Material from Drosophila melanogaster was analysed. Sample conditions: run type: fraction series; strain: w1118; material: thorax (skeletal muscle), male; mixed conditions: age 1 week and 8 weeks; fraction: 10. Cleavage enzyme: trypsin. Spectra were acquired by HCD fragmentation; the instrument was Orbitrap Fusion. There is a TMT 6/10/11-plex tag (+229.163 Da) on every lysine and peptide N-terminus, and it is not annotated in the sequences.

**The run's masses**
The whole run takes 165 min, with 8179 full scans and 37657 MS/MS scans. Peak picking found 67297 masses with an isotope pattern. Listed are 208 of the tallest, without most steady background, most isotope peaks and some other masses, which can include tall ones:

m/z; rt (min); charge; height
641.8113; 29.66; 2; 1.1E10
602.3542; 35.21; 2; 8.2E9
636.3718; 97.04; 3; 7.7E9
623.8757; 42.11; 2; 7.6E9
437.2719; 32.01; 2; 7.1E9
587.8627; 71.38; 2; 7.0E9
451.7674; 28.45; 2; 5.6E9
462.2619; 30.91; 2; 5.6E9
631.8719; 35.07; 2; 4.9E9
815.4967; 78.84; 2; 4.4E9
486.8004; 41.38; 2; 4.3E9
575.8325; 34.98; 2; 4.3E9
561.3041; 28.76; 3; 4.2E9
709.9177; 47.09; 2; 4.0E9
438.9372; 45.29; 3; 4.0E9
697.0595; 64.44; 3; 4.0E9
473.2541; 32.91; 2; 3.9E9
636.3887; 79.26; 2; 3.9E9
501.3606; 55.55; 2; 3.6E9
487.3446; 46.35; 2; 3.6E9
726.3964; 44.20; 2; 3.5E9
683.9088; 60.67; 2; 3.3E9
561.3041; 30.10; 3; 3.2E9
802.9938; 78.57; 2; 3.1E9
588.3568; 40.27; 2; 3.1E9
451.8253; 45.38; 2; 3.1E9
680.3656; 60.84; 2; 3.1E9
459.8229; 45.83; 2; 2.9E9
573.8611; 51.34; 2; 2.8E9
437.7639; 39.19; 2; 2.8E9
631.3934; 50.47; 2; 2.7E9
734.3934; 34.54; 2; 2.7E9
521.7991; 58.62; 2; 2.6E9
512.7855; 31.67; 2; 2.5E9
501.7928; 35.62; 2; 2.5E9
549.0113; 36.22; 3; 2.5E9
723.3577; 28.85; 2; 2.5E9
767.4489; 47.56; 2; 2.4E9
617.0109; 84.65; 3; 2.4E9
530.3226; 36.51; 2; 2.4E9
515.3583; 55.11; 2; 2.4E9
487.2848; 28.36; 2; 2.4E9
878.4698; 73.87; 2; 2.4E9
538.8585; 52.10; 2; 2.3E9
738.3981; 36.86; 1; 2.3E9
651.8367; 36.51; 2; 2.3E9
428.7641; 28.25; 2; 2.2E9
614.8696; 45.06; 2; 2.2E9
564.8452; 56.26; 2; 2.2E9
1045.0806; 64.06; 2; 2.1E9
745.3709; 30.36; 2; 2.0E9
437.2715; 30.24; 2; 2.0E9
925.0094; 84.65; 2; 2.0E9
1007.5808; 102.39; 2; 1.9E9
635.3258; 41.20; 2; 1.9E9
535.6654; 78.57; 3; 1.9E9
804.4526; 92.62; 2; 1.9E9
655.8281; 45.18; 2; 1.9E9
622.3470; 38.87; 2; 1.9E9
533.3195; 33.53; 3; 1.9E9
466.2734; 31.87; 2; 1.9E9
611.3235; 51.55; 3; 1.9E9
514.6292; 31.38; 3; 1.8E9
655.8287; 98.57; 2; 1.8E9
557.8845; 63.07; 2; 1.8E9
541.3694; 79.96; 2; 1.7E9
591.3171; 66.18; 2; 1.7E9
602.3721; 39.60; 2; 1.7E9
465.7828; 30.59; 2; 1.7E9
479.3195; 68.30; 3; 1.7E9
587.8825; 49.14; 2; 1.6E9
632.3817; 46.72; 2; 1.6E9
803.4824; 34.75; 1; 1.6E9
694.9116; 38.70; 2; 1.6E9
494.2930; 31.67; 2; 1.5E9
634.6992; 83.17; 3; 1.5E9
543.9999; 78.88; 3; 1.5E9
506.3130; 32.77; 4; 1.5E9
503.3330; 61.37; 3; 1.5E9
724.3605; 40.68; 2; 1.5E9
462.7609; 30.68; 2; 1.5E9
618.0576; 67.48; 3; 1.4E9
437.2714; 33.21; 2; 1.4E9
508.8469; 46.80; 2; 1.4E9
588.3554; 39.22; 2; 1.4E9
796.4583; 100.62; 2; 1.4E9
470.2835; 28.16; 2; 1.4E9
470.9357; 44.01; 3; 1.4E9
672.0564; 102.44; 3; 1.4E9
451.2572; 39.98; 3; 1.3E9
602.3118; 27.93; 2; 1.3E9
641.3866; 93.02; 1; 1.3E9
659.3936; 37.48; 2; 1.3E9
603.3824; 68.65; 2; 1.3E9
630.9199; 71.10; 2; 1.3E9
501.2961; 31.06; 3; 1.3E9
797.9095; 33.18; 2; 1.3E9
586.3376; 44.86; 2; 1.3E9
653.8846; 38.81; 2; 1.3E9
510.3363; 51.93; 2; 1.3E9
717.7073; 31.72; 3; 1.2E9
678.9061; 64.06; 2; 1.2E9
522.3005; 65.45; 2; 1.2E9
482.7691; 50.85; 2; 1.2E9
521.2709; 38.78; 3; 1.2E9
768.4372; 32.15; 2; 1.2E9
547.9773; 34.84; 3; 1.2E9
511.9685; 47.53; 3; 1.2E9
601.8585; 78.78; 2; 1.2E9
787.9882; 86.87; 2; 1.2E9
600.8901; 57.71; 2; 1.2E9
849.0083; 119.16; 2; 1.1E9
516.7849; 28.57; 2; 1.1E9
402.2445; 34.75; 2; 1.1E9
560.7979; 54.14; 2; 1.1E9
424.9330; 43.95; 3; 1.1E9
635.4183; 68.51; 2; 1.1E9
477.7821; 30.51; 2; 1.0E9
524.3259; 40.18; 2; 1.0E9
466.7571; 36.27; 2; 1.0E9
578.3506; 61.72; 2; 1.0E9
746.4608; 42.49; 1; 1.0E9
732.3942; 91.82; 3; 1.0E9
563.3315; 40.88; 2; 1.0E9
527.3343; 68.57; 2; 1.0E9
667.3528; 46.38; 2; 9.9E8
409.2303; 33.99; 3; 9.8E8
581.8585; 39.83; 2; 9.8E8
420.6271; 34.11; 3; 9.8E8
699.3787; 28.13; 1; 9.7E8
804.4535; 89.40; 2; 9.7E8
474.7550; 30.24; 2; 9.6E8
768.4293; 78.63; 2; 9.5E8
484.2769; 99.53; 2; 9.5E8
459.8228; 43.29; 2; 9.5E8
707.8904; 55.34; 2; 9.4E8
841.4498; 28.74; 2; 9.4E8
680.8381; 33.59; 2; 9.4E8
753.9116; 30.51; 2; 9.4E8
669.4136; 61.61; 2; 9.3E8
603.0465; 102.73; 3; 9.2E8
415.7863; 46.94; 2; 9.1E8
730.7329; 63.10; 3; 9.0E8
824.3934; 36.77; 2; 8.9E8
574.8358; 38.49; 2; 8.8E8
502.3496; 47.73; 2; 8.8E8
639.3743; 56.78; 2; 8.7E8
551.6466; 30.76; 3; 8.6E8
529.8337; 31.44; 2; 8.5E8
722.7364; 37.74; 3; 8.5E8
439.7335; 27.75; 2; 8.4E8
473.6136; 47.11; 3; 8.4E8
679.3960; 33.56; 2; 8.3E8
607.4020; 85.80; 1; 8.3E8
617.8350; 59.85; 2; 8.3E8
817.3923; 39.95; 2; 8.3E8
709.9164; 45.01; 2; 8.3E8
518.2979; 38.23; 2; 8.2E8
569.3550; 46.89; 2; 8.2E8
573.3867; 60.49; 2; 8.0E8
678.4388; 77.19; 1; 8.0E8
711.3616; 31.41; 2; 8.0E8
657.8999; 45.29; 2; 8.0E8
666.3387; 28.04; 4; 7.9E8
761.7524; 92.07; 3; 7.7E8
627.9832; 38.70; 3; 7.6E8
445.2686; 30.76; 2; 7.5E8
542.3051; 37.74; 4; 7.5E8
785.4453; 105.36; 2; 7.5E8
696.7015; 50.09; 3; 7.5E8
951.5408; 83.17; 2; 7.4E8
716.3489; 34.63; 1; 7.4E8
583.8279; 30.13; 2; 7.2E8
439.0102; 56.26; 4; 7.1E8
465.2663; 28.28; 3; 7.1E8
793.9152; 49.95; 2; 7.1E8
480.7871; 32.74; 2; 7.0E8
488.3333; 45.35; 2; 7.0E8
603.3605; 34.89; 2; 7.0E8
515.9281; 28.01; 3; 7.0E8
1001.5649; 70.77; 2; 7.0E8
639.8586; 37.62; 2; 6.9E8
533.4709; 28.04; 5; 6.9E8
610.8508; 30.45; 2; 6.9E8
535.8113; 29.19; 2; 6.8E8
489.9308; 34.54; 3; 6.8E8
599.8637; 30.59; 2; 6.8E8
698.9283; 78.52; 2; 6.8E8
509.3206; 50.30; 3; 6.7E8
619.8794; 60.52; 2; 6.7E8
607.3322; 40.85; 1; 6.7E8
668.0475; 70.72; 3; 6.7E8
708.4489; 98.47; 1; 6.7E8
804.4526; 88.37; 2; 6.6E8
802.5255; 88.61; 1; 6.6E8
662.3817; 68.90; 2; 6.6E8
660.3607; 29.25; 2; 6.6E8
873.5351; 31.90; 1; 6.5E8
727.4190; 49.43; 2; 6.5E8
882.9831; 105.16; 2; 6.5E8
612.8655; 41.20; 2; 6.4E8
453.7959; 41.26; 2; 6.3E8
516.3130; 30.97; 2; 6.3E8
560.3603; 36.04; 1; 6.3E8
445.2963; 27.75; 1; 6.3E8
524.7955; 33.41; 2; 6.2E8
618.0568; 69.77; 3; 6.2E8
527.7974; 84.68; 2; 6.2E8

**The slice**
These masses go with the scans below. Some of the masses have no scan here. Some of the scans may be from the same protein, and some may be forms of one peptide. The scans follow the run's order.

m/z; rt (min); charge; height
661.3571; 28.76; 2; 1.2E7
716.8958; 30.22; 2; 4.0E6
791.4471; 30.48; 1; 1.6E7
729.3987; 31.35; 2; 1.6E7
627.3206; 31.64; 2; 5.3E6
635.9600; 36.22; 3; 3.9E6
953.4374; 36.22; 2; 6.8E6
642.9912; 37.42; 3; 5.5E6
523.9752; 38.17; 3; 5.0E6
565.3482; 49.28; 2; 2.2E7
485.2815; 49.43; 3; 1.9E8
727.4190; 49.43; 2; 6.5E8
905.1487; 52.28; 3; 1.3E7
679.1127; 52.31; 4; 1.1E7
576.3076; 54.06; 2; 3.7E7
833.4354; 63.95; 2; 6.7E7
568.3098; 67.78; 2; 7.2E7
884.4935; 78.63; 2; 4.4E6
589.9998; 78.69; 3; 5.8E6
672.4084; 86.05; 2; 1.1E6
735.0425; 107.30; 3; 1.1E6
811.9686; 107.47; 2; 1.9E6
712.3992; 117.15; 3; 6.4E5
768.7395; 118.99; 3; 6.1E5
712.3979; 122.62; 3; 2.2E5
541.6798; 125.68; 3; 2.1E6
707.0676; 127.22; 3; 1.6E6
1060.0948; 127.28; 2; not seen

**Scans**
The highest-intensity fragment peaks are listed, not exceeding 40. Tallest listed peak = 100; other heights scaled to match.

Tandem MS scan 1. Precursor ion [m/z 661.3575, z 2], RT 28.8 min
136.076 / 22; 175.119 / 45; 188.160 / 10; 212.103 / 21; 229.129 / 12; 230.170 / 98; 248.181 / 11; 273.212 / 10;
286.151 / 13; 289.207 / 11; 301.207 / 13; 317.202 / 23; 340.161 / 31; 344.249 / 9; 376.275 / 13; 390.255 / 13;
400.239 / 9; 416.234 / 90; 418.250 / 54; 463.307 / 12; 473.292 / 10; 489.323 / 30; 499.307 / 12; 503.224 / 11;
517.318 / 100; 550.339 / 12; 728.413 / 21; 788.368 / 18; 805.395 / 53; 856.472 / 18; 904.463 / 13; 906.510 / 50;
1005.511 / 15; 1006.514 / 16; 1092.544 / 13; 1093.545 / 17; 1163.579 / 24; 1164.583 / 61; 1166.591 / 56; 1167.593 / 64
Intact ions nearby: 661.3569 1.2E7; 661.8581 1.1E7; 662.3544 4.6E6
Likeliest peptide: STVPNQYQR
Match confidence: 99%
Runners-up: none
Source protein: Z band alternatively spliced PDZ-motif protein 66, isoform O (Zasp66, E1JI74)
Peak annotations: 175.119 y_1; 805.395 y_6; 904.463 y_7; 1005.511 y_8; 317.202 b_1; 418.250 b_2; 517.318 b_3; 728.413 b_5; 856.472 b_6; 286.151 y_2-NH3; 788.368 y_6-NH3; 400.239 b_2-H2O; 499.307 b_3-H2O; 289.207 a_1; 390.255 a_2; 489.323 a_3; 212.103 internal-PN; 340.161 internal-PNQ; 503.224 internal-PNQY; 136.076 imm Y; 230.170 tag ion; 1006.514 y_8 isotope

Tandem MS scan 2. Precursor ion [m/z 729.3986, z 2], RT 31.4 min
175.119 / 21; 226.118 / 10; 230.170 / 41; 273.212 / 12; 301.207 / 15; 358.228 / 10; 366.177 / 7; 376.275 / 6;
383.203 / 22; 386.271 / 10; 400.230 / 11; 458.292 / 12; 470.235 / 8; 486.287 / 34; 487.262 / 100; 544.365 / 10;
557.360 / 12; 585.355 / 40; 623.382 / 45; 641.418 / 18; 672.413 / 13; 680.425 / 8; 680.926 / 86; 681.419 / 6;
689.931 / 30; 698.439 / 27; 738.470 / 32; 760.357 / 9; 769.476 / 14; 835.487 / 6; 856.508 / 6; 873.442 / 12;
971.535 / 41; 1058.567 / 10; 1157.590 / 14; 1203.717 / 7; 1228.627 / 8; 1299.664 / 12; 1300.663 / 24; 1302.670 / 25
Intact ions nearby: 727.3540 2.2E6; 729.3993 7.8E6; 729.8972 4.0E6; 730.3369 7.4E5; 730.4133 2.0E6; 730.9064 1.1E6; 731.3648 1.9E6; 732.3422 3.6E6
Likeliest peptide: AGQVIASDSPQR
Match confidence: 99%
Runners-up: none
Source protein: Lipid droplet defective, isoform E (ldd, X2JG15)
Peak annotations: 175.119 y_1; 400.230 y_3; 487.262 y_4; 760.357 y_7; 873.442 y_8; 1157.590 y_11; 301.207 b_1; 358.228 b_2; 486.287 b_3; 585.355 b_4; 698.439 b_5; 769.476 b_6; 856.508 b_7; 971.535 b_8; 1058.567 b_9; 383.203 y_3-NH3; 470.235 y_4-NH3; 680.425 b_5-H2O; 681.419 b_5-NH3; 273.212 a_1; 458.292 a_3; 557.360 a_4; 226.118 internal-PQ; 230.170 tag ion

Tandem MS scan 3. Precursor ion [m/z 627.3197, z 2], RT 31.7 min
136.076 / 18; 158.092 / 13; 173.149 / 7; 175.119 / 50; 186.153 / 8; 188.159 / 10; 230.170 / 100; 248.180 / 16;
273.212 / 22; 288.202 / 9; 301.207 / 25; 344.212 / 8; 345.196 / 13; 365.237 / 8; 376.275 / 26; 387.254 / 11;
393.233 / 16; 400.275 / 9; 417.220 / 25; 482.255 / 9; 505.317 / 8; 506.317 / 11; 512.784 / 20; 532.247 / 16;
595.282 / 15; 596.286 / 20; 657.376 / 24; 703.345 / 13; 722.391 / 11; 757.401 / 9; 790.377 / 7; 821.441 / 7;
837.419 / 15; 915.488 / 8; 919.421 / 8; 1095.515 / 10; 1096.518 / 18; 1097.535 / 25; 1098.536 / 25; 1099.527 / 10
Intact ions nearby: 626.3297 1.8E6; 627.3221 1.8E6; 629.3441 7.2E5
Likeliest peptide: YLTDDNQR
Match confidence: 99%
Runners-up: none
Source protein: Protein-tyrosine sulfotransferase (Tpst, Q9VYB7)
Peak annotations: 175.119 y_1; 417.220 y_3; 532.247 y_4; 393.233 b_1; 506.317 b_2; 722.391 b_4; 837.419 b_5; 158.092 y_1-NH3; 365.237 a_1; 136.076 imm Y; 230.170 tag ion

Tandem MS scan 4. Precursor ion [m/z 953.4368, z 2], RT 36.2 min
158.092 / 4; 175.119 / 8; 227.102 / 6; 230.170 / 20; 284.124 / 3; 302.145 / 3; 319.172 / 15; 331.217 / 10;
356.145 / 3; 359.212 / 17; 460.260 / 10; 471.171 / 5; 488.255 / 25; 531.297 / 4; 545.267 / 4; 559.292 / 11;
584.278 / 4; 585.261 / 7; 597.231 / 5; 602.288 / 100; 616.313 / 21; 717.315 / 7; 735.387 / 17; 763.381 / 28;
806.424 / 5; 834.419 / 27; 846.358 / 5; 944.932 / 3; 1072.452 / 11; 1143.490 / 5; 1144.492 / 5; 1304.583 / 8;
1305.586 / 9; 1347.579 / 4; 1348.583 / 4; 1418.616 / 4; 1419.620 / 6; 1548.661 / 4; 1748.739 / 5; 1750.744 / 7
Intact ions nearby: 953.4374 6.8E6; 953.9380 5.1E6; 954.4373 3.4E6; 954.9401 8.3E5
Likeliest peptide: EEAGFAPEEDGPESGR
Match confidence: 99%
Runners-up: none
Source protein: Lipid droplet defective, isoform E (ldd, X2JG15)
Peak annotations: 175.119 y_1; 319.172 y_3; 545.267 y_5; 602.288 y_6; 717.315 y_7; 846.358 y_8; 1072.452 y_10; 1143.490 y_11; 1347.579 y_13; 1418.616 y_14; 359.212 b_1; 488.255 b_2; 559.292 b_3; 616.313 b_4; 763.381 b_5; 834.419 b_6; 1304.583 b_10; 158.092 y_1-NH3; 302.145 y_3-NH3; 584.278 y_6-H2O; 585.261 y_6-NH3; 331.217 a_1; 460.260 a_2; 531.297 a_3; 735.387 a_5; 806.424 a_6; 227.102 internal-PE; 284.124 internal-GPE; 356.145 internal-PEE; 471.171 internal-PEED; 230.170 tag ion; 1144.492 y_11 isotope; 1305.586 b_10 isotope; 1348.583 y_13 isotope; 1419.620 y_14 isotope

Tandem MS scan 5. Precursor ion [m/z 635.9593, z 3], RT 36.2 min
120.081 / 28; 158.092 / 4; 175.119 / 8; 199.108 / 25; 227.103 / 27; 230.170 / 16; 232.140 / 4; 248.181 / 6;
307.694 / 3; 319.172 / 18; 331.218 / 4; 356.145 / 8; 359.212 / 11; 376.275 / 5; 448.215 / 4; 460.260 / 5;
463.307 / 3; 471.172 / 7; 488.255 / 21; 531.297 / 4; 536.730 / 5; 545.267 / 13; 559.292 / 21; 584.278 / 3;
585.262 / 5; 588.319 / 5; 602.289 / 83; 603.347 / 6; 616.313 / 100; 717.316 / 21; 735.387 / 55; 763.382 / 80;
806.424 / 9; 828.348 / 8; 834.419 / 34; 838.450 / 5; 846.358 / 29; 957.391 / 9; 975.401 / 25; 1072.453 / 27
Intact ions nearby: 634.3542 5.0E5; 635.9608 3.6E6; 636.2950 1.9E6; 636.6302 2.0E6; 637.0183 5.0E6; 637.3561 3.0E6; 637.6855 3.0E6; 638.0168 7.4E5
The same neutral mass as scan 4, in a different charge state and at about the same time. Shared peaks include that scan's b_6, y_1, y_3, y_5, y_6, y_7, y_8 and y_10.
Likeliest peptide: EEAGFAPEEDGPESGR
Match confidence: 99%
Runners-up: none
Source protein: Lipid droplet defective, isoform E (ldd, X2JG15)
Peak annotations: 175.119 y_1; 232.140 y_2; 319.172 y_3; 448.215 y_4; 545.267 y_5; 602.289 y_6; 717.316 y_7; 846.358 y_8; 975.401 y_9; 1072.453 y_10; 536.730 y_10(2+); 359.212 b_1; 488.255 b_2; 559.292 b_3; 616.313 b_4; 763.382 b_5; 834.419 b_6; 158.092 y_1-NH3; 584.278 y_6-H2O; 585.262 y_6-NH3; 828.348 y_8-H2O; 957.391 y_9-H2O; 331.218 a_1; 460.260 a_2; 531.297 a_3; 588.319 a_4; 735.387 a_5; 806.424 a_6; 199.108 internal-PE-CO; 227.103 internal-PE; 356.145 internal-PEE; 471.172 internal-PEED; 120.081 imm F; 230.170 tag ion

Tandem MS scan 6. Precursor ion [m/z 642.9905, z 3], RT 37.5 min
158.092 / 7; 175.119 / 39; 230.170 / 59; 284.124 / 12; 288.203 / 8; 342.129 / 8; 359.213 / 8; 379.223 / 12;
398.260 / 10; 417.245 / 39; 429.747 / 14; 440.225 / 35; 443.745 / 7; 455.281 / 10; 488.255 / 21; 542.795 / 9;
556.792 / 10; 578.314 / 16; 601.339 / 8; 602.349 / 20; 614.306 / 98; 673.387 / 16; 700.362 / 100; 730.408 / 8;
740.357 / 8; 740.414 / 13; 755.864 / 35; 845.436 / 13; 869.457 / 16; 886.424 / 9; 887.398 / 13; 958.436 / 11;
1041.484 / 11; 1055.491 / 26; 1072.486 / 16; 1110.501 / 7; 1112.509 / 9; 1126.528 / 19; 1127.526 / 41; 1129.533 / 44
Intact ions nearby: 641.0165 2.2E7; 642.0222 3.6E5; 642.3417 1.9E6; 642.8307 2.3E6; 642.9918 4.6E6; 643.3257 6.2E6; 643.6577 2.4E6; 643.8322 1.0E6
Likeliest peptide: EELREPEDPADIER
Match confidence: 99%
Runners-up: none
Source protein: RE58223p (CG2663, Q7JRE6)
Peak annotations: 175.119 y_1; 417.245 y_3; 700.362 y_6; 1041.484 y_9; 359.213 b_1; 488.255 b_2; 601.339 b_3; 379.223 b_4(2+); 443.745 b_5(2+); 556.792 b_7(2+); 614.306 b_8(2+); 755.864 b_11(2+); 158.092 y_1-NH3; 740.414 b_4-NH3; 869.457 b_5-NH3; 284.124 internal-DPA; 342.129 internal-PED; 230.170 tag ion

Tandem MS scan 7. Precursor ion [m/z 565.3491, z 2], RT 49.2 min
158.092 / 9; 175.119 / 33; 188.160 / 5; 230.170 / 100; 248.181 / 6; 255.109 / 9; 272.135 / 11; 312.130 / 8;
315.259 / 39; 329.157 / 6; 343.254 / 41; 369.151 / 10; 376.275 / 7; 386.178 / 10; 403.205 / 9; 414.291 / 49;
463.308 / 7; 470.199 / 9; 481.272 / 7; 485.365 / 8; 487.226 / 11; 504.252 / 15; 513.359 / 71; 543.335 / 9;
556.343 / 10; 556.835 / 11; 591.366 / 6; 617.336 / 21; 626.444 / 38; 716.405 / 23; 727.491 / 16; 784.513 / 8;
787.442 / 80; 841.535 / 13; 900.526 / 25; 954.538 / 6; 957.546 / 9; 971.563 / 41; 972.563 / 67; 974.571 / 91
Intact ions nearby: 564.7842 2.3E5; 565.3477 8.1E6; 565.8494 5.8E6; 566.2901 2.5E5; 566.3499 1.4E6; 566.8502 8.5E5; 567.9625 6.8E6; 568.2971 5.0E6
Likeliest peptide: IAVITGGNR
Match confidence: 99%
Runners-up: none
Source protein: Carbonyl reductase, isoform A (Ppdh, Q7K0F7)
Peak annotations: 175.119 y_1; 403.205 y_4; 504.252 y_5; 617.336 y_6; 716.405 y_7; 787.442 y_8; 343.254 b_1; 414.291 b_2; 513.359 b_3; 626.444 b_4; 727.491 b_5; 784.513 b_6; 841.535 b_7; 158.092 y_1-NH3; 272.135 y_2-NH3; 329.157 y_3-NH3; 386.178 y_4-NH3; 487.226 y_5-NH3; 315.259 a_1; 485.365 a_3; 556.343 prec-H2O(2+); 556.835 prec-NH3(2+); 230.170 tag ion

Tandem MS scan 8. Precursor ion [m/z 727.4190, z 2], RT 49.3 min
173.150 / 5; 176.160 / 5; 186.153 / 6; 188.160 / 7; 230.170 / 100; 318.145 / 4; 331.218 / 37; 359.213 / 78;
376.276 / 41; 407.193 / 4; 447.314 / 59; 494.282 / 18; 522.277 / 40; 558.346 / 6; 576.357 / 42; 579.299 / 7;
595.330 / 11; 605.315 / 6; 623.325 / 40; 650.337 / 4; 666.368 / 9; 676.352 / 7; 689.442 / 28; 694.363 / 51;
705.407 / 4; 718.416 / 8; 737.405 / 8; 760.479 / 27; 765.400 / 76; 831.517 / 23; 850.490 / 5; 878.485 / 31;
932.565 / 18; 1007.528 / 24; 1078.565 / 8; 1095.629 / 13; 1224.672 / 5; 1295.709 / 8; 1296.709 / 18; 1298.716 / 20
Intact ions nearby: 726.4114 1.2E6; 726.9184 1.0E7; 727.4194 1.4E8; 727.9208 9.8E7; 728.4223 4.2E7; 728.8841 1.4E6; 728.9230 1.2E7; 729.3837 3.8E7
Likeliest peptide: EYTAAIEAK
Match confidence: 99%
Runners-up: none
Source protein: Prohibitin (Phb2, A8DYI6)
Peak annotations: 376.276 y_1; 447.314 y_2; 576.357 y_3; 689.442 y_4; 760.479 y_5; 831.517 y_6; 932.565 y_7; 1095.629 y_8; 359.213 b_1; 522.277 b_2; 623.325 b_3; 694.363 b_4; 765.400 b_5; 878.485 b_6; 1007.528 b_7; 1078.565 b_8; 558.346 y_3-H2O; 605.315 b_3-H2O; 676.352 b_4-H2O; 331.218 a_1; 494.282 a_2; 595.330 a_3; 666.368 a_4; 737.405 a_5; 850.490 a_6; 718.416 prec-H2O(2+); 407.193 internal-YTAA; 230.170 tag ion

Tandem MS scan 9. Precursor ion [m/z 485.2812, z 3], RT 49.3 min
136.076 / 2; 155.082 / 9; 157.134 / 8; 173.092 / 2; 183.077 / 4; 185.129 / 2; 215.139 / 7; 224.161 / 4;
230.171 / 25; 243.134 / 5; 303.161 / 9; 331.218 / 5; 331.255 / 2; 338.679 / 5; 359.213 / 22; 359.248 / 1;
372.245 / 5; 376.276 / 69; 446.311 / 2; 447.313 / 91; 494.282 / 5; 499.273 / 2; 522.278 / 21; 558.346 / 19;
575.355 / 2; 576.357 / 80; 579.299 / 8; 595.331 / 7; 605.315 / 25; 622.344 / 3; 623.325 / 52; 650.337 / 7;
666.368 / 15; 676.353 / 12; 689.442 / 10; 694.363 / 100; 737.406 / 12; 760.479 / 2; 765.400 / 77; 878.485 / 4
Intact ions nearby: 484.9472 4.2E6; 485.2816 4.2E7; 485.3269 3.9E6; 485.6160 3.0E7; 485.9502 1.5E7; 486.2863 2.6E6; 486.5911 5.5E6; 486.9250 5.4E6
Same neutral mass as scan 8, in a different charge state and at about the same time. Shared peaks include that scan's b_4, b_5, b_6, y_1, y_2, y_3, y_4 and y_5.
Likeliest peptide: EYTAAIEAK
Match confidence: 99%
Runners-up: none
Source protein: Prohibitin (Phb2, A8DYI6)
Peak annotations: 376.276 y_1; 447.313 y_2; 224.161 y_2(2+); 576.357 y_3; 689.442 y_4; 760.479 y_5; 359.213 b_1; 522.278 b_2; 623.325 b_3; 694.363 b_4; 765.400 b_5; 878.485 b_6; 359.248 y_1-NH3; 558.346 y_3-H2O; 605.315 b_3-H2O; 676.353 b_4-H2O; 331.218 a_1; 494.282 a_2; 595.331 a_3; 666.368 a_4; 737.406 a_5; 155.082 internal-TA-H2O; 157.134 internal-AI-CO; 173.092 internal-TA; 185.129 internal-AI; 215.139 internal-IE-CO; 243.134 internal-IE; 136.076 imm Y; 230.171 tag ion

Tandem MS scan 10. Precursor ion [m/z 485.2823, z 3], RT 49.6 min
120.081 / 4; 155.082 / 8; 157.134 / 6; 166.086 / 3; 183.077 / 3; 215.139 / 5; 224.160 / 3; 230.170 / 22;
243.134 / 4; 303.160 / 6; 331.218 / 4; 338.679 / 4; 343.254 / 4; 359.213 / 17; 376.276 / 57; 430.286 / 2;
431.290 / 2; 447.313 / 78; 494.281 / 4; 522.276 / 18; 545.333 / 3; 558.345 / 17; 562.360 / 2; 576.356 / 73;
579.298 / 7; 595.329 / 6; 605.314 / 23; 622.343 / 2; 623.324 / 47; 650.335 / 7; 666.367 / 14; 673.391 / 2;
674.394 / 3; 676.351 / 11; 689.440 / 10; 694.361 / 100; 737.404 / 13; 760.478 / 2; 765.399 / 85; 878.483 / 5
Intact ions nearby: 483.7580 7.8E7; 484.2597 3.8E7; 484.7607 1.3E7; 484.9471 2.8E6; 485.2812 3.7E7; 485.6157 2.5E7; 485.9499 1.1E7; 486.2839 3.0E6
The same neutral mass as scan 8, at another charge and at about the same time. Shared peaks include that scan's b_4, b_5, b_6, y_1, y_2, y_3, y_4 and y_5.
Likeliest peptide: EYTAAIEAK
Match confidence: 99%
Runners-up: none
Source protein: Prohibitin (Phb2, A8DYI6)
Peak annotations: 376.276 y_1; 447.313 y_2; 224.160 y_2(2+); 576.356 y_3; 689.440 y_4; 760.478 y_5; 359.213 b_1; 522.276 b_2; 623.324 b_3; 694.361 b_4; 765.399 b_5; 878.483 b_6; 430.286 y_2-NH3; 558.345 y_3-H2O; 605.314 b_3-H2O; 676.351 b_4-H2O; 331.218 a_1; 494.281 a_2; 595.329 a_3; 666.367 a_4; 737.404 a_5; 215.139 internal-IE-CO; 243.134 internal-IE; 230.170 tag ion

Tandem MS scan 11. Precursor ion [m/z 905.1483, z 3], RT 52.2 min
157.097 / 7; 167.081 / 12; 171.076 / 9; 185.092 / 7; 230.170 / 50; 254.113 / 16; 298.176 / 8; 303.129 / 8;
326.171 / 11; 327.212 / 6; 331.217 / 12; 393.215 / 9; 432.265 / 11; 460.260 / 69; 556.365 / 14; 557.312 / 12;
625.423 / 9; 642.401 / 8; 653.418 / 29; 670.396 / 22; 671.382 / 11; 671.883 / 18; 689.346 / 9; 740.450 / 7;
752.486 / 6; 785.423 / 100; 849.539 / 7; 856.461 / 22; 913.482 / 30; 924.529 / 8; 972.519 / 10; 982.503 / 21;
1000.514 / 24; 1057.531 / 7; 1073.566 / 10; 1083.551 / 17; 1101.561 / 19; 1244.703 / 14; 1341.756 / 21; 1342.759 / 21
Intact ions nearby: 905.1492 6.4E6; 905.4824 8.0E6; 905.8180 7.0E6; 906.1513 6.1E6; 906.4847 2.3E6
Likeliest peptide: TEPLDAGSTPSSPPTKPVTAQSS
Match confidence: 99%
Runners-up: none
Source protein: AFG3 like matrix AAA peptidase subunit 2, isoform A (Afg3l2, Q8T4G5)
Peak annotations: 689.346 y_7; 1244.703 y_10; 1341.756 y_11; 671.382 y_11(2+); 331.217 b_1; 460.260 b_2; 557.312 b_3; 670.396 b_4; 785.423 b_5; 856.461 b_6; 913.482 b_7; 1000.514 b_8; 1101.561 b_9; 303.129 y_3-H2O; 982.503 b_8-H2O; 1083.551 b_9-H2O; 432.265 a_2; 642.401 a_4; 972.519 a_8; 1073.566 a_9; 157.097 internal-PS-CO; 167.081 internal-PS-H2O; 185.092 internal-PS; 298.176 internal-PVT; 326.171 internal-PLD; 556.365 internal-PTK; 653.418 internal-PPTK; 752.486 internal-PTKPV; 849.539 internal-PPTKPV; 230.170 tag ion; 671.883 y_11(2+) isotope; 1342.759 y_11 isotope

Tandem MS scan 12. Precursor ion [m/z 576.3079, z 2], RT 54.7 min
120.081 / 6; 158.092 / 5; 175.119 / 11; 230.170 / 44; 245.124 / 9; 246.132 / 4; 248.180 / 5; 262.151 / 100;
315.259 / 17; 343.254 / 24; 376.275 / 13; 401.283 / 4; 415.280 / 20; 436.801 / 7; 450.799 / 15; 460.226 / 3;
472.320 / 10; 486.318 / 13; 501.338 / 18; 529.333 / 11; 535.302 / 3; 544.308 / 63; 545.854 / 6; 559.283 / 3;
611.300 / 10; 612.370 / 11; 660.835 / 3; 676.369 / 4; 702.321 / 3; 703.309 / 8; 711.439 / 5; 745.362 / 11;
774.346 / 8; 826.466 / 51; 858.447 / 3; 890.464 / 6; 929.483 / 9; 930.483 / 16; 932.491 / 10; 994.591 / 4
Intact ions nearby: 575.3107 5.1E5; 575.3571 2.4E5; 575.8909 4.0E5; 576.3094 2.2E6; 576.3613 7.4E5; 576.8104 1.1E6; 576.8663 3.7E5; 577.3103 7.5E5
Likeliest peptide: IWM[Oxidation]VDSR
Match confidence: 99%
Runners-up: none
Source protein: Malic enzyme (Men, Q9NIW2)
Peak annotations: 175.119 y_1; 262.151 y_2; 343.254 b_1; 529.333 b_2; 676.369 b_3; 890.464 b_5; 158.092 y_1-NH3; 245.124 y_2-NH3; 559.283 y_5-CH4SO; 745.362 y_6-CH4SO; 612.370 b_3-CH4SO; 711.439 b_4-CH4SO; 826.466 b_5-CH4SO; 315.259 a_1; 501.338 a_2; 544.308 prec-CH4SO(2+); 230.170 tag ion

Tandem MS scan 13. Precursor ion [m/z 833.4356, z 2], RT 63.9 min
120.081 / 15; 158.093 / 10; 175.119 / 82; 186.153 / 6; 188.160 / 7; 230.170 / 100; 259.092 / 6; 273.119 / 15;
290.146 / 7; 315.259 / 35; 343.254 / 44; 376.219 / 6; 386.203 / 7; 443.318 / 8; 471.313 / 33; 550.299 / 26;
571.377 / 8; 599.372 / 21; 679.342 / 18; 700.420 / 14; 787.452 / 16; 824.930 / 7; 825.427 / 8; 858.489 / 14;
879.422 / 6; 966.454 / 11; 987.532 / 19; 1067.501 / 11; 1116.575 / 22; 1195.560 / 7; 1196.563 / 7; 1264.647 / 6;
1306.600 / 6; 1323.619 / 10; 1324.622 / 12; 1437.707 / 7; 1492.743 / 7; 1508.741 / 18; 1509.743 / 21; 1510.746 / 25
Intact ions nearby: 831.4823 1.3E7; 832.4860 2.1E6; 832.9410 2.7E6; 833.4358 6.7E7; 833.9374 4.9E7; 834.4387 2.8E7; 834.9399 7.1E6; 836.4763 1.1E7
Likeliest peptide: LQQTSAEEFLDR
Match confidence: 99%
Runners-up: none
Source protein: RE28913p (anon2A5, Q9VES8)
Peak annotations: 175.119 y_1; 290.146 y_2; 550.299 y_4; 679.342 y_5; 879.422 y_7; 966.454 y_8; 1067.501 y_9; 1195.560 y_10; 1323.619 y_11; 343.254 b_1; 471.313 b_2; 599.372 b_3; 700.420 b_4; 787.452 b_5; 858.489 b_6; 987.532 b_7; 1116.575 b_8; 158.093 y_1-NH3; 273.119 y_2-NH3; 386.203 y_3-NH3; 1306.600 y_11-NH3; 315.259 a_1; 443.318 a_2; 571.377 a_3; 824.930 prec-NH3(2+); 259.092 internal-EE; 120.081 imm F; 230.170 tag ion; 825.427 prec-NH3(2+) isotope; 1196.563 y_10 isotope; 1324.622 y_11 isotope

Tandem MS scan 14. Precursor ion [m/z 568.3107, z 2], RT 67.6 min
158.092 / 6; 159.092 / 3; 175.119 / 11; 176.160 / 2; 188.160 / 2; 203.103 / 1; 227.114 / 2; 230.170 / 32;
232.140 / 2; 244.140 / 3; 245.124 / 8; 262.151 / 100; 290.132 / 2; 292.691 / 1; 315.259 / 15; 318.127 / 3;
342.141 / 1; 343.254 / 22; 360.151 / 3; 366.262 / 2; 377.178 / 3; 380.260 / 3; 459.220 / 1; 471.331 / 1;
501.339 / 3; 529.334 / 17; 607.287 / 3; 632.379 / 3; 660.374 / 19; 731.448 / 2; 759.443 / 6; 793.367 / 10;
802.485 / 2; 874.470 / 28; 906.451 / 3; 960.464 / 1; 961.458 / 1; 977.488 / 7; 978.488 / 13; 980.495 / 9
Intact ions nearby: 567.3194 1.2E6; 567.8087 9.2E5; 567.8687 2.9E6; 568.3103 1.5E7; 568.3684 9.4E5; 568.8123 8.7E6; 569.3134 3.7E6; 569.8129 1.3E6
Compared with scan 12, the neutral mass is about 15.99 Da lighter. Recurring here: that scan's b_1, b_2, y_1 and y_2. Moved by the same mass: scan 12's b_3 to 660.374, b_5 to 874.470.
Likeliest peptide: IWMVDSR
Match confidence: 99%
Runners-up: none
Source protein: Malic enzyme (Men, Q9NIW2)
Peak annotations: 175.119 y_1; 262.151 y_2; 377.178 y_3; 607.287 y_5; 793.367 y_6; 343.254 b_1; 529.334 b_2; 660.374 b_3; 759.443 b_4; 874.470 b_5; 158.092 y_1-NH3; 244.140 y_2-H2O; 245.124 y_2-NH3; 360.151 y_3-NH3; 459.220 y_4-NH3; 315.259 a_1; 501.339 a_2; 632.379 a_3; 731.448 a_4; 290.132 internal-WM-CO; 318.127 internal-WM; 159.092 imm W; 230.170 tag ion

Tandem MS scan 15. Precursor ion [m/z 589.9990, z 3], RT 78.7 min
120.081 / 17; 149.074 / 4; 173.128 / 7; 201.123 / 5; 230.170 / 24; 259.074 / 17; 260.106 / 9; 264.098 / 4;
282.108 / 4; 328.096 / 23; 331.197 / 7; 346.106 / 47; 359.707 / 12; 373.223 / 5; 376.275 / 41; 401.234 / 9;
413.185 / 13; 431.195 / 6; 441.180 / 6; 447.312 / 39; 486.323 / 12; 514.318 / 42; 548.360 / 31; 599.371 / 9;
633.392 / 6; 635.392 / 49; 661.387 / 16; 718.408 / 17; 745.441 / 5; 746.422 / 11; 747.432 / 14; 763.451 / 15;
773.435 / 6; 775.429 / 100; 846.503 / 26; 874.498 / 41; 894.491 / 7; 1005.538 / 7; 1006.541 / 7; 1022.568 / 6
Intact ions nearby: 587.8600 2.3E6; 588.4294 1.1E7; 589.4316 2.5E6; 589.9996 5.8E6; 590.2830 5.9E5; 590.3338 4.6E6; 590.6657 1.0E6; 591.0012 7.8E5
Likeliest peptide: GGGLFGGVMQSTAK
Match confidence: 99%
Runners-up: none
Source protein: AFG3 like matrix AAA peptidase subunit 2, isoform A (Afg3l2, Q8T4G5)
Peak annotations: 376.275 y_1; 447.312 y_2; 548.360 y_3; 635.392 y_4; 763.451 y_5; 894.491 y_6; 401.234 b_3; 514.318 b_4; 661.387 b_5; 718.408 b_6; 775.429 b_7; 874.498 b_8; 1005.538 b_9; 745.441 y_5-H2O; 746.422 y_5-NH3; 373.223 y_5-H2O(2+); 486.323 a_4; 633.392 a_5; 747.432 a_7; 846.503 a_8; 260.106 internal-MQ; 120.081 imm F; 230.170 tag ion; 1006.541 b_9 isotope

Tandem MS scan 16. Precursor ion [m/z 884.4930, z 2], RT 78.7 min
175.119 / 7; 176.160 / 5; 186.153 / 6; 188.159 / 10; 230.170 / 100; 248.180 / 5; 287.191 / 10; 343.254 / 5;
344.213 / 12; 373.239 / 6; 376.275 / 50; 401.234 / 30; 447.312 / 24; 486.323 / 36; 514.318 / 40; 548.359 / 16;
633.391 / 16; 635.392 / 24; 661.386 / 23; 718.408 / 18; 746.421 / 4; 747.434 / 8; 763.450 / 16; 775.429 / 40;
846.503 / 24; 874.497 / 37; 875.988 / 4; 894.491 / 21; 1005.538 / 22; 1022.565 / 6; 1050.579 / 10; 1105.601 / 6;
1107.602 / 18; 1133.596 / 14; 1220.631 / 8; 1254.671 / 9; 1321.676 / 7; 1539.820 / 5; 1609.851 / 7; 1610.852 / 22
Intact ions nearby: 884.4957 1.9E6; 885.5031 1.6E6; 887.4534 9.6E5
The same neutral mass as scan 15, in a different charge state and at about the same time. Recurring here: scan 15's b_8, b_9, y_1, y_2, y_3, y_4, y_5 and y_6.
Likeliest peptide: GGGLFGGVMQSTAK
Match confidence: 99%
Runners-up: none
Source protein: AFG3 like matrix AAA peptidase subunit 2, isoform A (Afg3l2, Q8T4G5)
Peak annotations: 376.275 y_1; 447.312 y_2; 548.359 y_3; 635.392 y_4; 763.450 y_5; 894.491 y_6; 1050.579 y_8; 1107.602 y_9; 1254.671 y_10; 287.191 b_1; 344.213 b_2; 401.234 b_3; 514.318 b_4; 661.386 b_5; 718.408 b_6; 775.429 b_7; 874.497 b_8; 1005.538 b_9; 1133.596 b_10; 1220.631 b_11; 1321.676 b_12; 746.421 y_5-NH3; 373.239 a_3; 486.323 a_4; 633.391 a_5; 747.434 a_7; 846.503 a_8; 1105.601 a_10; 875.988 prec-NH3(2+); 230.170 tag ion

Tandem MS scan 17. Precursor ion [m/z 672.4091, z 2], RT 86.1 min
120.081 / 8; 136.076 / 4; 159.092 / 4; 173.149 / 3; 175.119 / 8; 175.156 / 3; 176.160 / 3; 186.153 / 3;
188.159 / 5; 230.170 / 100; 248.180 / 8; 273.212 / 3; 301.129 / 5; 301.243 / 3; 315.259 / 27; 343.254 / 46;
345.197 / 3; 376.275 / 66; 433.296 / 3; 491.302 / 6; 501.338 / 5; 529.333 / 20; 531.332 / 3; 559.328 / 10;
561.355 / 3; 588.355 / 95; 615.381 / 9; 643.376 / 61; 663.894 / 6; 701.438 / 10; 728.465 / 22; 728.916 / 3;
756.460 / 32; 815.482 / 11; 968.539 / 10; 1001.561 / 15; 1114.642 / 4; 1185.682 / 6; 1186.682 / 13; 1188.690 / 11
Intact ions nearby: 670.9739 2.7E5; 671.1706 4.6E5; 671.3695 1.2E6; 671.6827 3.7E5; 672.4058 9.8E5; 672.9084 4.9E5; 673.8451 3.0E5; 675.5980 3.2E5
Likeliest peptide: LWNIPDK
Match confidence: 99%
Runners-up: none
Source protein: WD repeat-containing protein 44 (CG31035, Q8IMK1)
Peak annotations: 376.275 y_1; 491.302 y_2; 588.355 y_3; 701.438 y_4; 815.482 y_5; 1001.561 y_6; 343.254 b_1; 529.333 b_2; 643.376 b_3; 756.460 b_4; 968.539 b_6; 315.259 a_1; 501.338 a_2; 615.381 a_3; 728.465 a_4; 663.894 prec-NH3(2+); 301.129 internal-WN; 159.092 imm W; 230.170 tag ion

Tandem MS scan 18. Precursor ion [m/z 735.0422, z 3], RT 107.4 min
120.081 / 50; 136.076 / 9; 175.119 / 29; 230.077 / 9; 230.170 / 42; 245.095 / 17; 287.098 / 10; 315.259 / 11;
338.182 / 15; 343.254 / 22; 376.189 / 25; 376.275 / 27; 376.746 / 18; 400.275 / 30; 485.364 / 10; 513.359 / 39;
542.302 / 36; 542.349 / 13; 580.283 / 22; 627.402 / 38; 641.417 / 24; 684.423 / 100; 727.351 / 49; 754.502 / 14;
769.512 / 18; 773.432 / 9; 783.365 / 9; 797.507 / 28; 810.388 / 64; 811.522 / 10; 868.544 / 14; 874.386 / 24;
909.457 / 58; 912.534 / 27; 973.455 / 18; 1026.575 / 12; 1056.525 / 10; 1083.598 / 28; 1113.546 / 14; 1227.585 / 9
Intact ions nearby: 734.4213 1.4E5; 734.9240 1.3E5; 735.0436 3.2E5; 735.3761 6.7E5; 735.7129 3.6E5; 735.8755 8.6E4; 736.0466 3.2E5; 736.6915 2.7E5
Likeliest peptide: IGLNGIDNGFVM[Oxidation]FNQYR
Match confidence: 99%
Runners-up: none
Source protein: Acyl-coenzyme A oxidase (Acox3, B7Z028)
Peak annotations: 175.119 y_1; 338.182 y_2; 580.283 y_4; 727.351 y_5; 874.386 y_6; 973.455 y_7; 343.254 b_1; 400.275 b_2; 513.359 b_3; 627.402 b_4; 684.423 b_5; 797.507 b_6; 912.534 b_7; 1026.575 b_8; 1083.598 b_9; 810.388 y_6-CH4SO; 909.457 y_7-CH4SO; 1056.525 y_8-CH4SO; 1113.546 y_9-CH4SO; 1227.585 y_10-CH4SO; 315.259 a_1; 485.364 a_3; 769.512 a_6; 230.077 internal-DN; 287.098 internal-DNG; 120.081 imm F; 136.076 imm Y; 230.170 tag ion

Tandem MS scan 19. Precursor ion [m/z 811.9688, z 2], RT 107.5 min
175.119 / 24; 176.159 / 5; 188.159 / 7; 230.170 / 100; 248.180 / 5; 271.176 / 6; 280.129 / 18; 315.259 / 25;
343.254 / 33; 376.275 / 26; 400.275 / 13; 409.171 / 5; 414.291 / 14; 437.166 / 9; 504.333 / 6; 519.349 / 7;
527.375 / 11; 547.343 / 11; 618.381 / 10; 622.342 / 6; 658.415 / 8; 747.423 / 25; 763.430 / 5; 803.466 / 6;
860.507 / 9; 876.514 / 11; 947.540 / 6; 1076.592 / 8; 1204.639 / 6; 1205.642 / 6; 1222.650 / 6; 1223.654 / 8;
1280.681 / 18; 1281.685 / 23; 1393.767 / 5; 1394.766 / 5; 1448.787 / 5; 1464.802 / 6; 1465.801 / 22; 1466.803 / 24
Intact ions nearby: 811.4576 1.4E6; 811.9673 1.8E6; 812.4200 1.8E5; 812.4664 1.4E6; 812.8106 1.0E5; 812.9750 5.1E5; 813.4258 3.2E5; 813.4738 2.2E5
Likeliest peptide: LGFAELSTSSILR
Match confidence: 99%
Runners-up: none
Source protein: Lipid droplet defective, isoform E (ldd, X2JG15)
Peak annotations: 175.119 y_1; 763.430 y_7; 876.514 y_8; 1076.592 y_10; 1223.654 y_11; 1280.681 y_12; 343.254 b_1; 400.275 b_2; 547.343 b_3; 618.381 b_4; 747.423 b_5; 860.507 b_6; 947.540 b_7; 1222.650 b_10; 271.176 y_2-NH3; 1205.642 y_11-H2O; 1204.639 b_10-H2O; 315.259 a_1; 519.349 a_3; 230.170 tag ion; 1281.685 y_12 isotope

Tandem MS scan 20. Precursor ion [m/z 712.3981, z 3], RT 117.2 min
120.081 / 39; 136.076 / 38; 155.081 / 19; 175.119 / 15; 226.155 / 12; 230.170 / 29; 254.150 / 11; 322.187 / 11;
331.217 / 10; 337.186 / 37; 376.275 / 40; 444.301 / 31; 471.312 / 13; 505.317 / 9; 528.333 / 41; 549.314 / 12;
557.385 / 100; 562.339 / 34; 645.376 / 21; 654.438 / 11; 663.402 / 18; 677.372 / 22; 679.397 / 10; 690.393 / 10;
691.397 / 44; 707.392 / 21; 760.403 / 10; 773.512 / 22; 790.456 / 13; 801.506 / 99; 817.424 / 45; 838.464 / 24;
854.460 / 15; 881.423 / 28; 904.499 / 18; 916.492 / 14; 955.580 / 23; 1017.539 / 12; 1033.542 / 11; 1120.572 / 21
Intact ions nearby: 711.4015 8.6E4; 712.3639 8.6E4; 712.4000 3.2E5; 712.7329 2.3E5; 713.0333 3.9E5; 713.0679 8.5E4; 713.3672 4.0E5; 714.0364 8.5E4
Likeliest peptide: TLLPFPGVTVGDM[Oxidation]GEK
Match confidence: 99%
Runners-up: none
Source protein: Acyl-coenzyme A oxidase (Acox3, B7Z028)
Peak annotations: 376.275 y_1; 505.317 y_2; 562.339 y_3; 881.423 y_6; 331.217 b_1; 444.301 b_2; 557.385 b_3; 654.438 b_4; 801.506 b_5; 955.580 b_7; 645.376 y_4-CH4SO; 760.403 y_5-CH4SO; 817.424 y_6-CH4SO; 916.492 y_7-CH4SO; 1017.539 y_8-CH4SO; 773.512 a_5; 155.081 internal-PG; 254.150 internal-PGV; 120.081 imm F; 230.170 tag ion

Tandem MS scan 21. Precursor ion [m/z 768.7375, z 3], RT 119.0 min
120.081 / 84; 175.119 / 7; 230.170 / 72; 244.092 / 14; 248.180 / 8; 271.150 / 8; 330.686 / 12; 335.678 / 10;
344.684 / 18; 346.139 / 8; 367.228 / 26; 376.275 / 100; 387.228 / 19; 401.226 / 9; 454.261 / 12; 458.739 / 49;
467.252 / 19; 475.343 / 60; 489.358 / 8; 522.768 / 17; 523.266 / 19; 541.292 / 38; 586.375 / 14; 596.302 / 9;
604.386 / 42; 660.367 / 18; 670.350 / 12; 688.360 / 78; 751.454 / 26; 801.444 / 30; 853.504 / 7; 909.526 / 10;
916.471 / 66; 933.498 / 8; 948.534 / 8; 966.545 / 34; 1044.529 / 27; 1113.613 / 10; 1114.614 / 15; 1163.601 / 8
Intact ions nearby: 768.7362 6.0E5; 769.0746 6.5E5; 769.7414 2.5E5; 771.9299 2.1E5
Likeliest peptide: HSSFIDQFFGGTFEVK
Match confidence: 99%
Runners-up: none
Source protein: Ubiquitin carboxyl-terminal hydrolase (Usp14, Q9VKZ8)
Peak annotations: 376.275 y_1; 475.343 y_2; 604.386 y_3; 751.454 y_4; 909.526 y_6; 966.545 y_7; 1113.613 y_8; 367.228 b_1; 454.261 b_2; 541.292 b_3; 271.150 b_3(2+); 688.360 b_4; 344.684 b_4(2+); 801.444 b_5; 401.226 b_5(2+); 916.471 b_6; 458.739 b_6(2+); 1044.529 b_7; 522.768 b_7(2+); 596.302 b_8(2+); 586.375 y_3-H2O; 948.534 y_7-H2O; 670.350 b_4-H2O; 335.678 b_4-H2O(2+); 660.367 a_4; 244.092 internal-DQ; 120.081 imm F; 230.170 tag ion; 523.266 b_7(2+) isotope

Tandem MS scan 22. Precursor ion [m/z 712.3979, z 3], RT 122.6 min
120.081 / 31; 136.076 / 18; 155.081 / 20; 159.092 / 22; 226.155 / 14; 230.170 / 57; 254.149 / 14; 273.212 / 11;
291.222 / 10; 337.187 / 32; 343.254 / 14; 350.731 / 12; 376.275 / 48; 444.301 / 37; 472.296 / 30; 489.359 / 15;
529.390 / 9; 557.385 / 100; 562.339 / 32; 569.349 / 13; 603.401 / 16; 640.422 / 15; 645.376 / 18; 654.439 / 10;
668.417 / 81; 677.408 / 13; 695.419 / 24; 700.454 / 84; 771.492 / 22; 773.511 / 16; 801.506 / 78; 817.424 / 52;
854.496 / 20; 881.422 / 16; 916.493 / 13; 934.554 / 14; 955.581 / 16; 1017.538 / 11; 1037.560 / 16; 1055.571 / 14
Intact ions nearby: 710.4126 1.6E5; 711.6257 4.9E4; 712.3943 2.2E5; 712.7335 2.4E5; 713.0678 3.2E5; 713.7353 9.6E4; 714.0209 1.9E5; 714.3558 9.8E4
The same precursor as scan 20, but 5 min later. Shared peaks include that scan's b_2, b_3, b_4, b_5, b_7, y_1, y_3 and y_6.
Likeliest peptide: TLLPFPGVTVGDM[Oxidation]GEK
Match confidence: 99%
Runners-up: none
Source protein: Acyl-coenzyme A oxidase (Acox3, B7Z028)
Peak annotations: 376.275 y_1; 562.339 y_3; 881.422 y_6; 444.301 b_2; 557.385 b_3; 654.439 b_4; 801.506 b_5; 955.581 b_7; 645.376 y_4-CH4SO; 817.424 y_6-CH4SO; 916.493 y_7-CH4SO; 1017.538 y_8-CH4SO; 529.390 a_3; 773.511 a_5; 254.149 internal-PGV; 120.081 imm F; 230.170 tag ion

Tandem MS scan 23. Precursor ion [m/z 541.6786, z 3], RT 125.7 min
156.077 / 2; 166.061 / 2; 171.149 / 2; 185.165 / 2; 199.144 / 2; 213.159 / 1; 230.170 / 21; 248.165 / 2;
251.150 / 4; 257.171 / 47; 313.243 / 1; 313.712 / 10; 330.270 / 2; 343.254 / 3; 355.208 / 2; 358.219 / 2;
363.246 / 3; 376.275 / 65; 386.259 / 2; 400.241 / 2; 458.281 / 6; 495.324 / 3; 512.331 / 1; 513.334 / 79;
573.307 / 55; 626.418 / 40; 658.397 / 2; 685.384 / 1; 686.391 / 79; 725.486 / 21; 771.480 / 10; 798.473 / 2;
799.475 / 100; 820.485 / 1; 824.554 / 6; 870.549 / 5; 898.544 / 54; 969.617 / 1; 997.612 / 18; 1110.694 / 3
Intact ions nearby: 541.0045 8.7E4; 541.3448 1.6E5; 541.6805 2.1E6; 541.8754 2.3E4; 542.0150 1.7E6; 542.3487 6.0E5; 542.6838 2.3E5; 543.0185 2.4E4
Likeliest peptide: LDDLLVVLHK
Match confidence: 99%
Runners-up: none
Source protein: Serine/threonine-protein phosphatase rdgC (rdgC, P40421)
Peak annotations: 376.275 y_1; 513.334 y_2; 257.171 y_2(2+); 626.418 y_3; 313.712 y_3(2+); 725.486 y_4; 363.246 y_4(2+); 824.554 y_5; 343.254 b_1; 458.281 b_2; 573.307 b_3; 686.391 b_4; 799.475 b_5; 898.544 b_6; 997.612 b_7; 1110.694 b_8; 495.324 y_2-H2O; 658.397 a_4; 771.480 a_5; 870.549 a_6; 969.617 a_7; 171.149 internal-VV-CO; 185.165 internal-LV-CO; 199.144 internal-VV; 213.159 internal-LV; 251.150 internal-LH; 230.170 tag ion

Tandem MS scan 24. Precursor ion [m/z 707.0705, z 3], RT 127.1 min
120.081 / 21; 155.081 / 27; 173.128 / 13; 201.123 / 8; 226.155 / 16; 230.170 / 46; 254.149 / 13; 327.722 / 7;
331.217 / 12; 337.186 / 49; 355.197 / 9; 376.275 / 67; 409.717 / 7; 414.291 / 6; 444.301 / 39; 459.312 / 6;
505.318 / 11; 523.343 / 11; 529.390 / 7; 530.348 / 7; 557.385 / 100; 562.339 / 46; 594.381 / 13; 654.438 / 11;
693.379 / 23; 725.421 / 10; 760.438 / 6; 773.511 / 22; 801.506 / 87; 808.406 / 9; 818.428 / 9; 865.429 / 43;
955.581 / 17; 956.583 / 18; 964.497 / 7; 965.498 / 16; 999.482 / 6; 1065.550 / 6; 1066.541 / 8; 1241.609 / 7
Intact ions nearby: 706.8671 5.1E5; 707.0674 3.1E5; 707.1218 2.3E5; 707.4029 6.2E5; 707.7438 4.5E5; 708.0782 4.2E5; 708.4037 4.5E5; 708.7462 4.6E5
Against scan 22, the neutral mass is about 15.98 Da lighter. Recurring here: that scan's b_2, b_3, b_4, b_5, b_7, y_1 and y_3. Moved by the same mass: scan 22's y_6 to 865.429.
Likeliest peptide: TLLPFPGVTVGDMGEK
Match confidence: 99%
Runners-up: none
Source protein: Acyl-coenzyme A oxidase (Acox3, B7Z028)
Peak annotations: 376.275 y_1; 505.318 y_2; 562.339 y_3; 693.379 y_4; 808.406 y_5; 865.429 y_6; 964.497 y_7; 1065.550 y_8; 331.217 b_1; 444.301 b_2; 557.385 b_3; 654.438 b_4; 801.506 b_5; 955.581 b_7; 529.390 a_3; 773.511 a_5; 155.081 internal-PG; 173.128 internal-VT-CO; 201.123 internal-VT; 254.149 internal-PGV; 355.197 internal-PGVT; 120.081 imm F; 230.170 tag ion; 956.583 b_7 isotope

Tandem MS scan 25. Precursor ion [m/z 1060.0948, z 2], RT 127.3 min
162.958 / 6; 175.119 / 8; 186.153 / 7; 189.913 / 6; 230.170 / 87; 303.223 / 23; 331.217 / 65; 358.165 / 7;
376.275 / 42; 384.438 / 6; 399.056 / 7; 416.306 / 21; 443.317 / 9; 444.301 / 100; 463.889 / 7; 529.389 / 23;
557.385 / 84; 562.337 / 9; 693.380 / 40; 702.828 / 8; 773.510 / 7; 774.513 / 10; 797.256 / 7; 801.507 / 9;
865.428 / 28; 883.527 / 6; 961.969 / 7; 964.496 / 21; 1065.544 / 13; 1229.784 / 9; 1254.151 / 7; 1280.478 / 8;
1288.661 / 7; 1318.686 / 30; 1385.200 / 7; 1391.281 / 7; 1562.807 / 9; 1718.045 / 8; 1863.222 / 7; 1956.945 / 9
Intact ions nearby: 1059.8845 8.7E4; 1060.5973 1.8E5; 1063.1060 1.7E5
The same neutral mass as scan 24, in a different charge state and at about the same time. Shared peaks include scan 24's b_3, b_5, y_1, y_3, y_4, y_6, y_7 and y_8.
Likeliest peptide: TLLPFPGVTVGDMGEK
Match confidence: 99%
Runners-up: none
Source protein: Acyl-coenzyme A oxidase (Acox3, B7Z028)
Peak annotations: 376.275 y_1; 562.337 y_3; 693.380 y_4; 865.428 y_6; 964.496 y_7; 1065.544 y_8; 1318.686 y_11; 1562.807 y_13; 331.217 b_1; 444.301 b_2; 557.385 b_3; 801.507 b_5; 303.223 a_1; 416.306 a_2; 529.389 a_3; 773.510 a_5; 230.170 tag ion

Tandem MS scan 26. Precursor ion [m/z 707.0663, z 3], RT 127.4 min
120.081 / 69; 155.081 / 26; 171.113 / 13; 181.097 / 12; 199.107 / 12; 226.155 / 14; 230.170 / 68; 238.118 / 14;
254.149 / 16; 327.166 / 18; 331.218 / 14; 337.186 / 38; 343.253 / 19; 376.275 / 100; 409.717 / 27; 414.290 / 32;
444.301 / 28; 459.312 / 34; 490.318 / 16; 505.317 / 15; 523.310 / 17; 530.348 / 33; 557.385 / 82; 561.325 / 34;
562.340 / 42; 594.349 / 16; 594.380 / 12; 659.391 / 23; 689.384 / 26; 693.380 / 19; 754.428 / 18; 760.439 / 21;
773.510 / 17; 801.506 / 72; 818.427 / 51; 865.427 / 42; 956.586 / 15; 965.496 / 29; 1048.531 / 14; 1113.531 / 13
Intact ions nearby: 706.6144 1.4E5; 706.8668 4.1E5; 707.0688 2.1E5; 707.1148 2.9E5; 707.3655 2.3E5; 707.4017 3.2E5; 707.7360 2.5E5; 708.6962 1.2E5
The same neutral mass as scan 25, at another charge and at about the same time. Shared peaks include scan 25's b_1, b_2, b_3, b_5, y_1, y_3, y_4 and y_6.
Likeliest peptide: TLLPFPGVTVGDMGEK
Match confidence: 99%
Runners-up: none
Source protein: Acyl-coenzyme A oxidase (Acox3, B7Z028)
Peak annotations: 376.275 y_1; 505.317 y_2; 562.340 y_3; 693.380 y_4; 865.427 y_6; 331.218 b_1; 444.301 b_2; 557.385 b_3; 801.506 b_5; 773.510 a_5; 155.081 internal-PG; 254.149 internal-PGV; 120.081 imm F; 230.170 tag ion

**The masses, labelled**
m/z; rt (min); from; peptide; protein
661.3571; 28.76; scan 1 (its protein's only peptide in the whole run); STVPNQYQR; Zasp66 (rests on one peptide)
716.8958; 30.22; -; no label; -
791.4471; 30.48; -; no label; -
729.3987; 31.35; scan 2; AGQVIASDSPQR; ldd
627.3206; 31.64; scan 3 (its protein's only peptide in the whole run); YLTDDNQR; Tpst (rests on one peptide)
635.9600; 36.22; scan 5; EEAGFAPEEDGPESGR; ldd
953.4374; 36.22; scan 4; EEAGFAPEEDGPESGR; ldd
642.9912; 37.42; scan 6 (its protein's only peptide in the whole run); EELREPEDPADIER; RE58223p (Q7JRE6) (rests on one peptide)
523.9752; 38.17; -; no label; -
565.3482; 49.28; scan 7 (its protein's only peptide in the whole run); IAVITGGNR; Ppdh (rests on one peptide)
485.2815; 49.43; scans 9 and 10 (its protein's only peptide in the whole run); EYTAAIEAK; Phb2 (rests on one peptide)
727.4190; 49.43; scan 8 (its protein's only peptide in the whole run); EYTAAIEAK; Phb2 (rests on one peptide)
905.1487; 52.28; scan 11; TEPLDAGSTPSSPPTKPVTAQSS; Afg3l2
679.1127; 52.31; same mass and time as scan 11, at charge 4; TEPLDAGSTPSSPPTKPVTAQSS; Afg3l2
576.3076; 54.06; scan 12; IWM[Oxidation]VDSR; Men
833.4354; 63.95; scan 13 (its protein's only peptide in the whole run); LQQTSAEEFLDR; anon2A5 (rests on one peptide)
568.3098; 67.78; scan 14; IWMVDSR; Men
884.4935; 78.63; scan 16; GGGLFGGVMQSTAK; Afg3l2
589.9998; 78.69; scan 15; GGGLFGGVMQSTAK; Afg3l2
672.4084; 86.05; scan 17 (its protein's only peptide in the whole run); LWNIPDK; WD repeat-containing protein 44 (Q8IMK1) (rests on one peptide)
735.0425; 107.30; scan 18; IGLNGIDNGFVM[Oxidation]FNQYR; Acox3
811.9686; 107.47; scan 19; LGFAELSTSSILR; ldd
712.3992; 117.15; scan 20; TLLPFPGVTVGDM[Oxidation]GEK; Acox3
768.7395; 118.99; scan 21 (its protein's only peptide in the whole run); HSSFIDQFFGGTFEVK; Usp14 (rests on one peptide)
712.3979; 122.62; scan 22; TLLPFPGVTVGDM[Oxidation]GEK; Acox3
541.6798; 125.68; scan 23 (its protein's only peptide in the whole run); LDDLLVVLHK; rdgC (rests on one peptide)
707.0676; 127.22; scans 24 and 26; TLLPFPGVTVGDMGEK; Acox3
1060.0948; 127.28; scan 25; TLLPFPGVTVGDMGEK; Acox3

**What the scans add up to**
- Scans 2, 4, 5 and 19: 3 peptides of Lipid droplet defective, isoform E (ldd, X2JG15). These scans cover residues 471-486, 1369-1381 and 1844-1855 of its 1998 residues.
- Scans 11, 15 and 16: 2 peptides of AFG3 like matrix AAA peptidase subunit 2, isoform A (Afg3l2, Q8T4G5). These scans cover residues 303-316 and 804-826 of its 826 residues.
- Scans 18, 20, 22, 24, 25 and 26: 2 peptides of Acyl-coenzyme A oxidase (Acox3, B7Z028). These scans cover residues 266-298 of its 724 residues.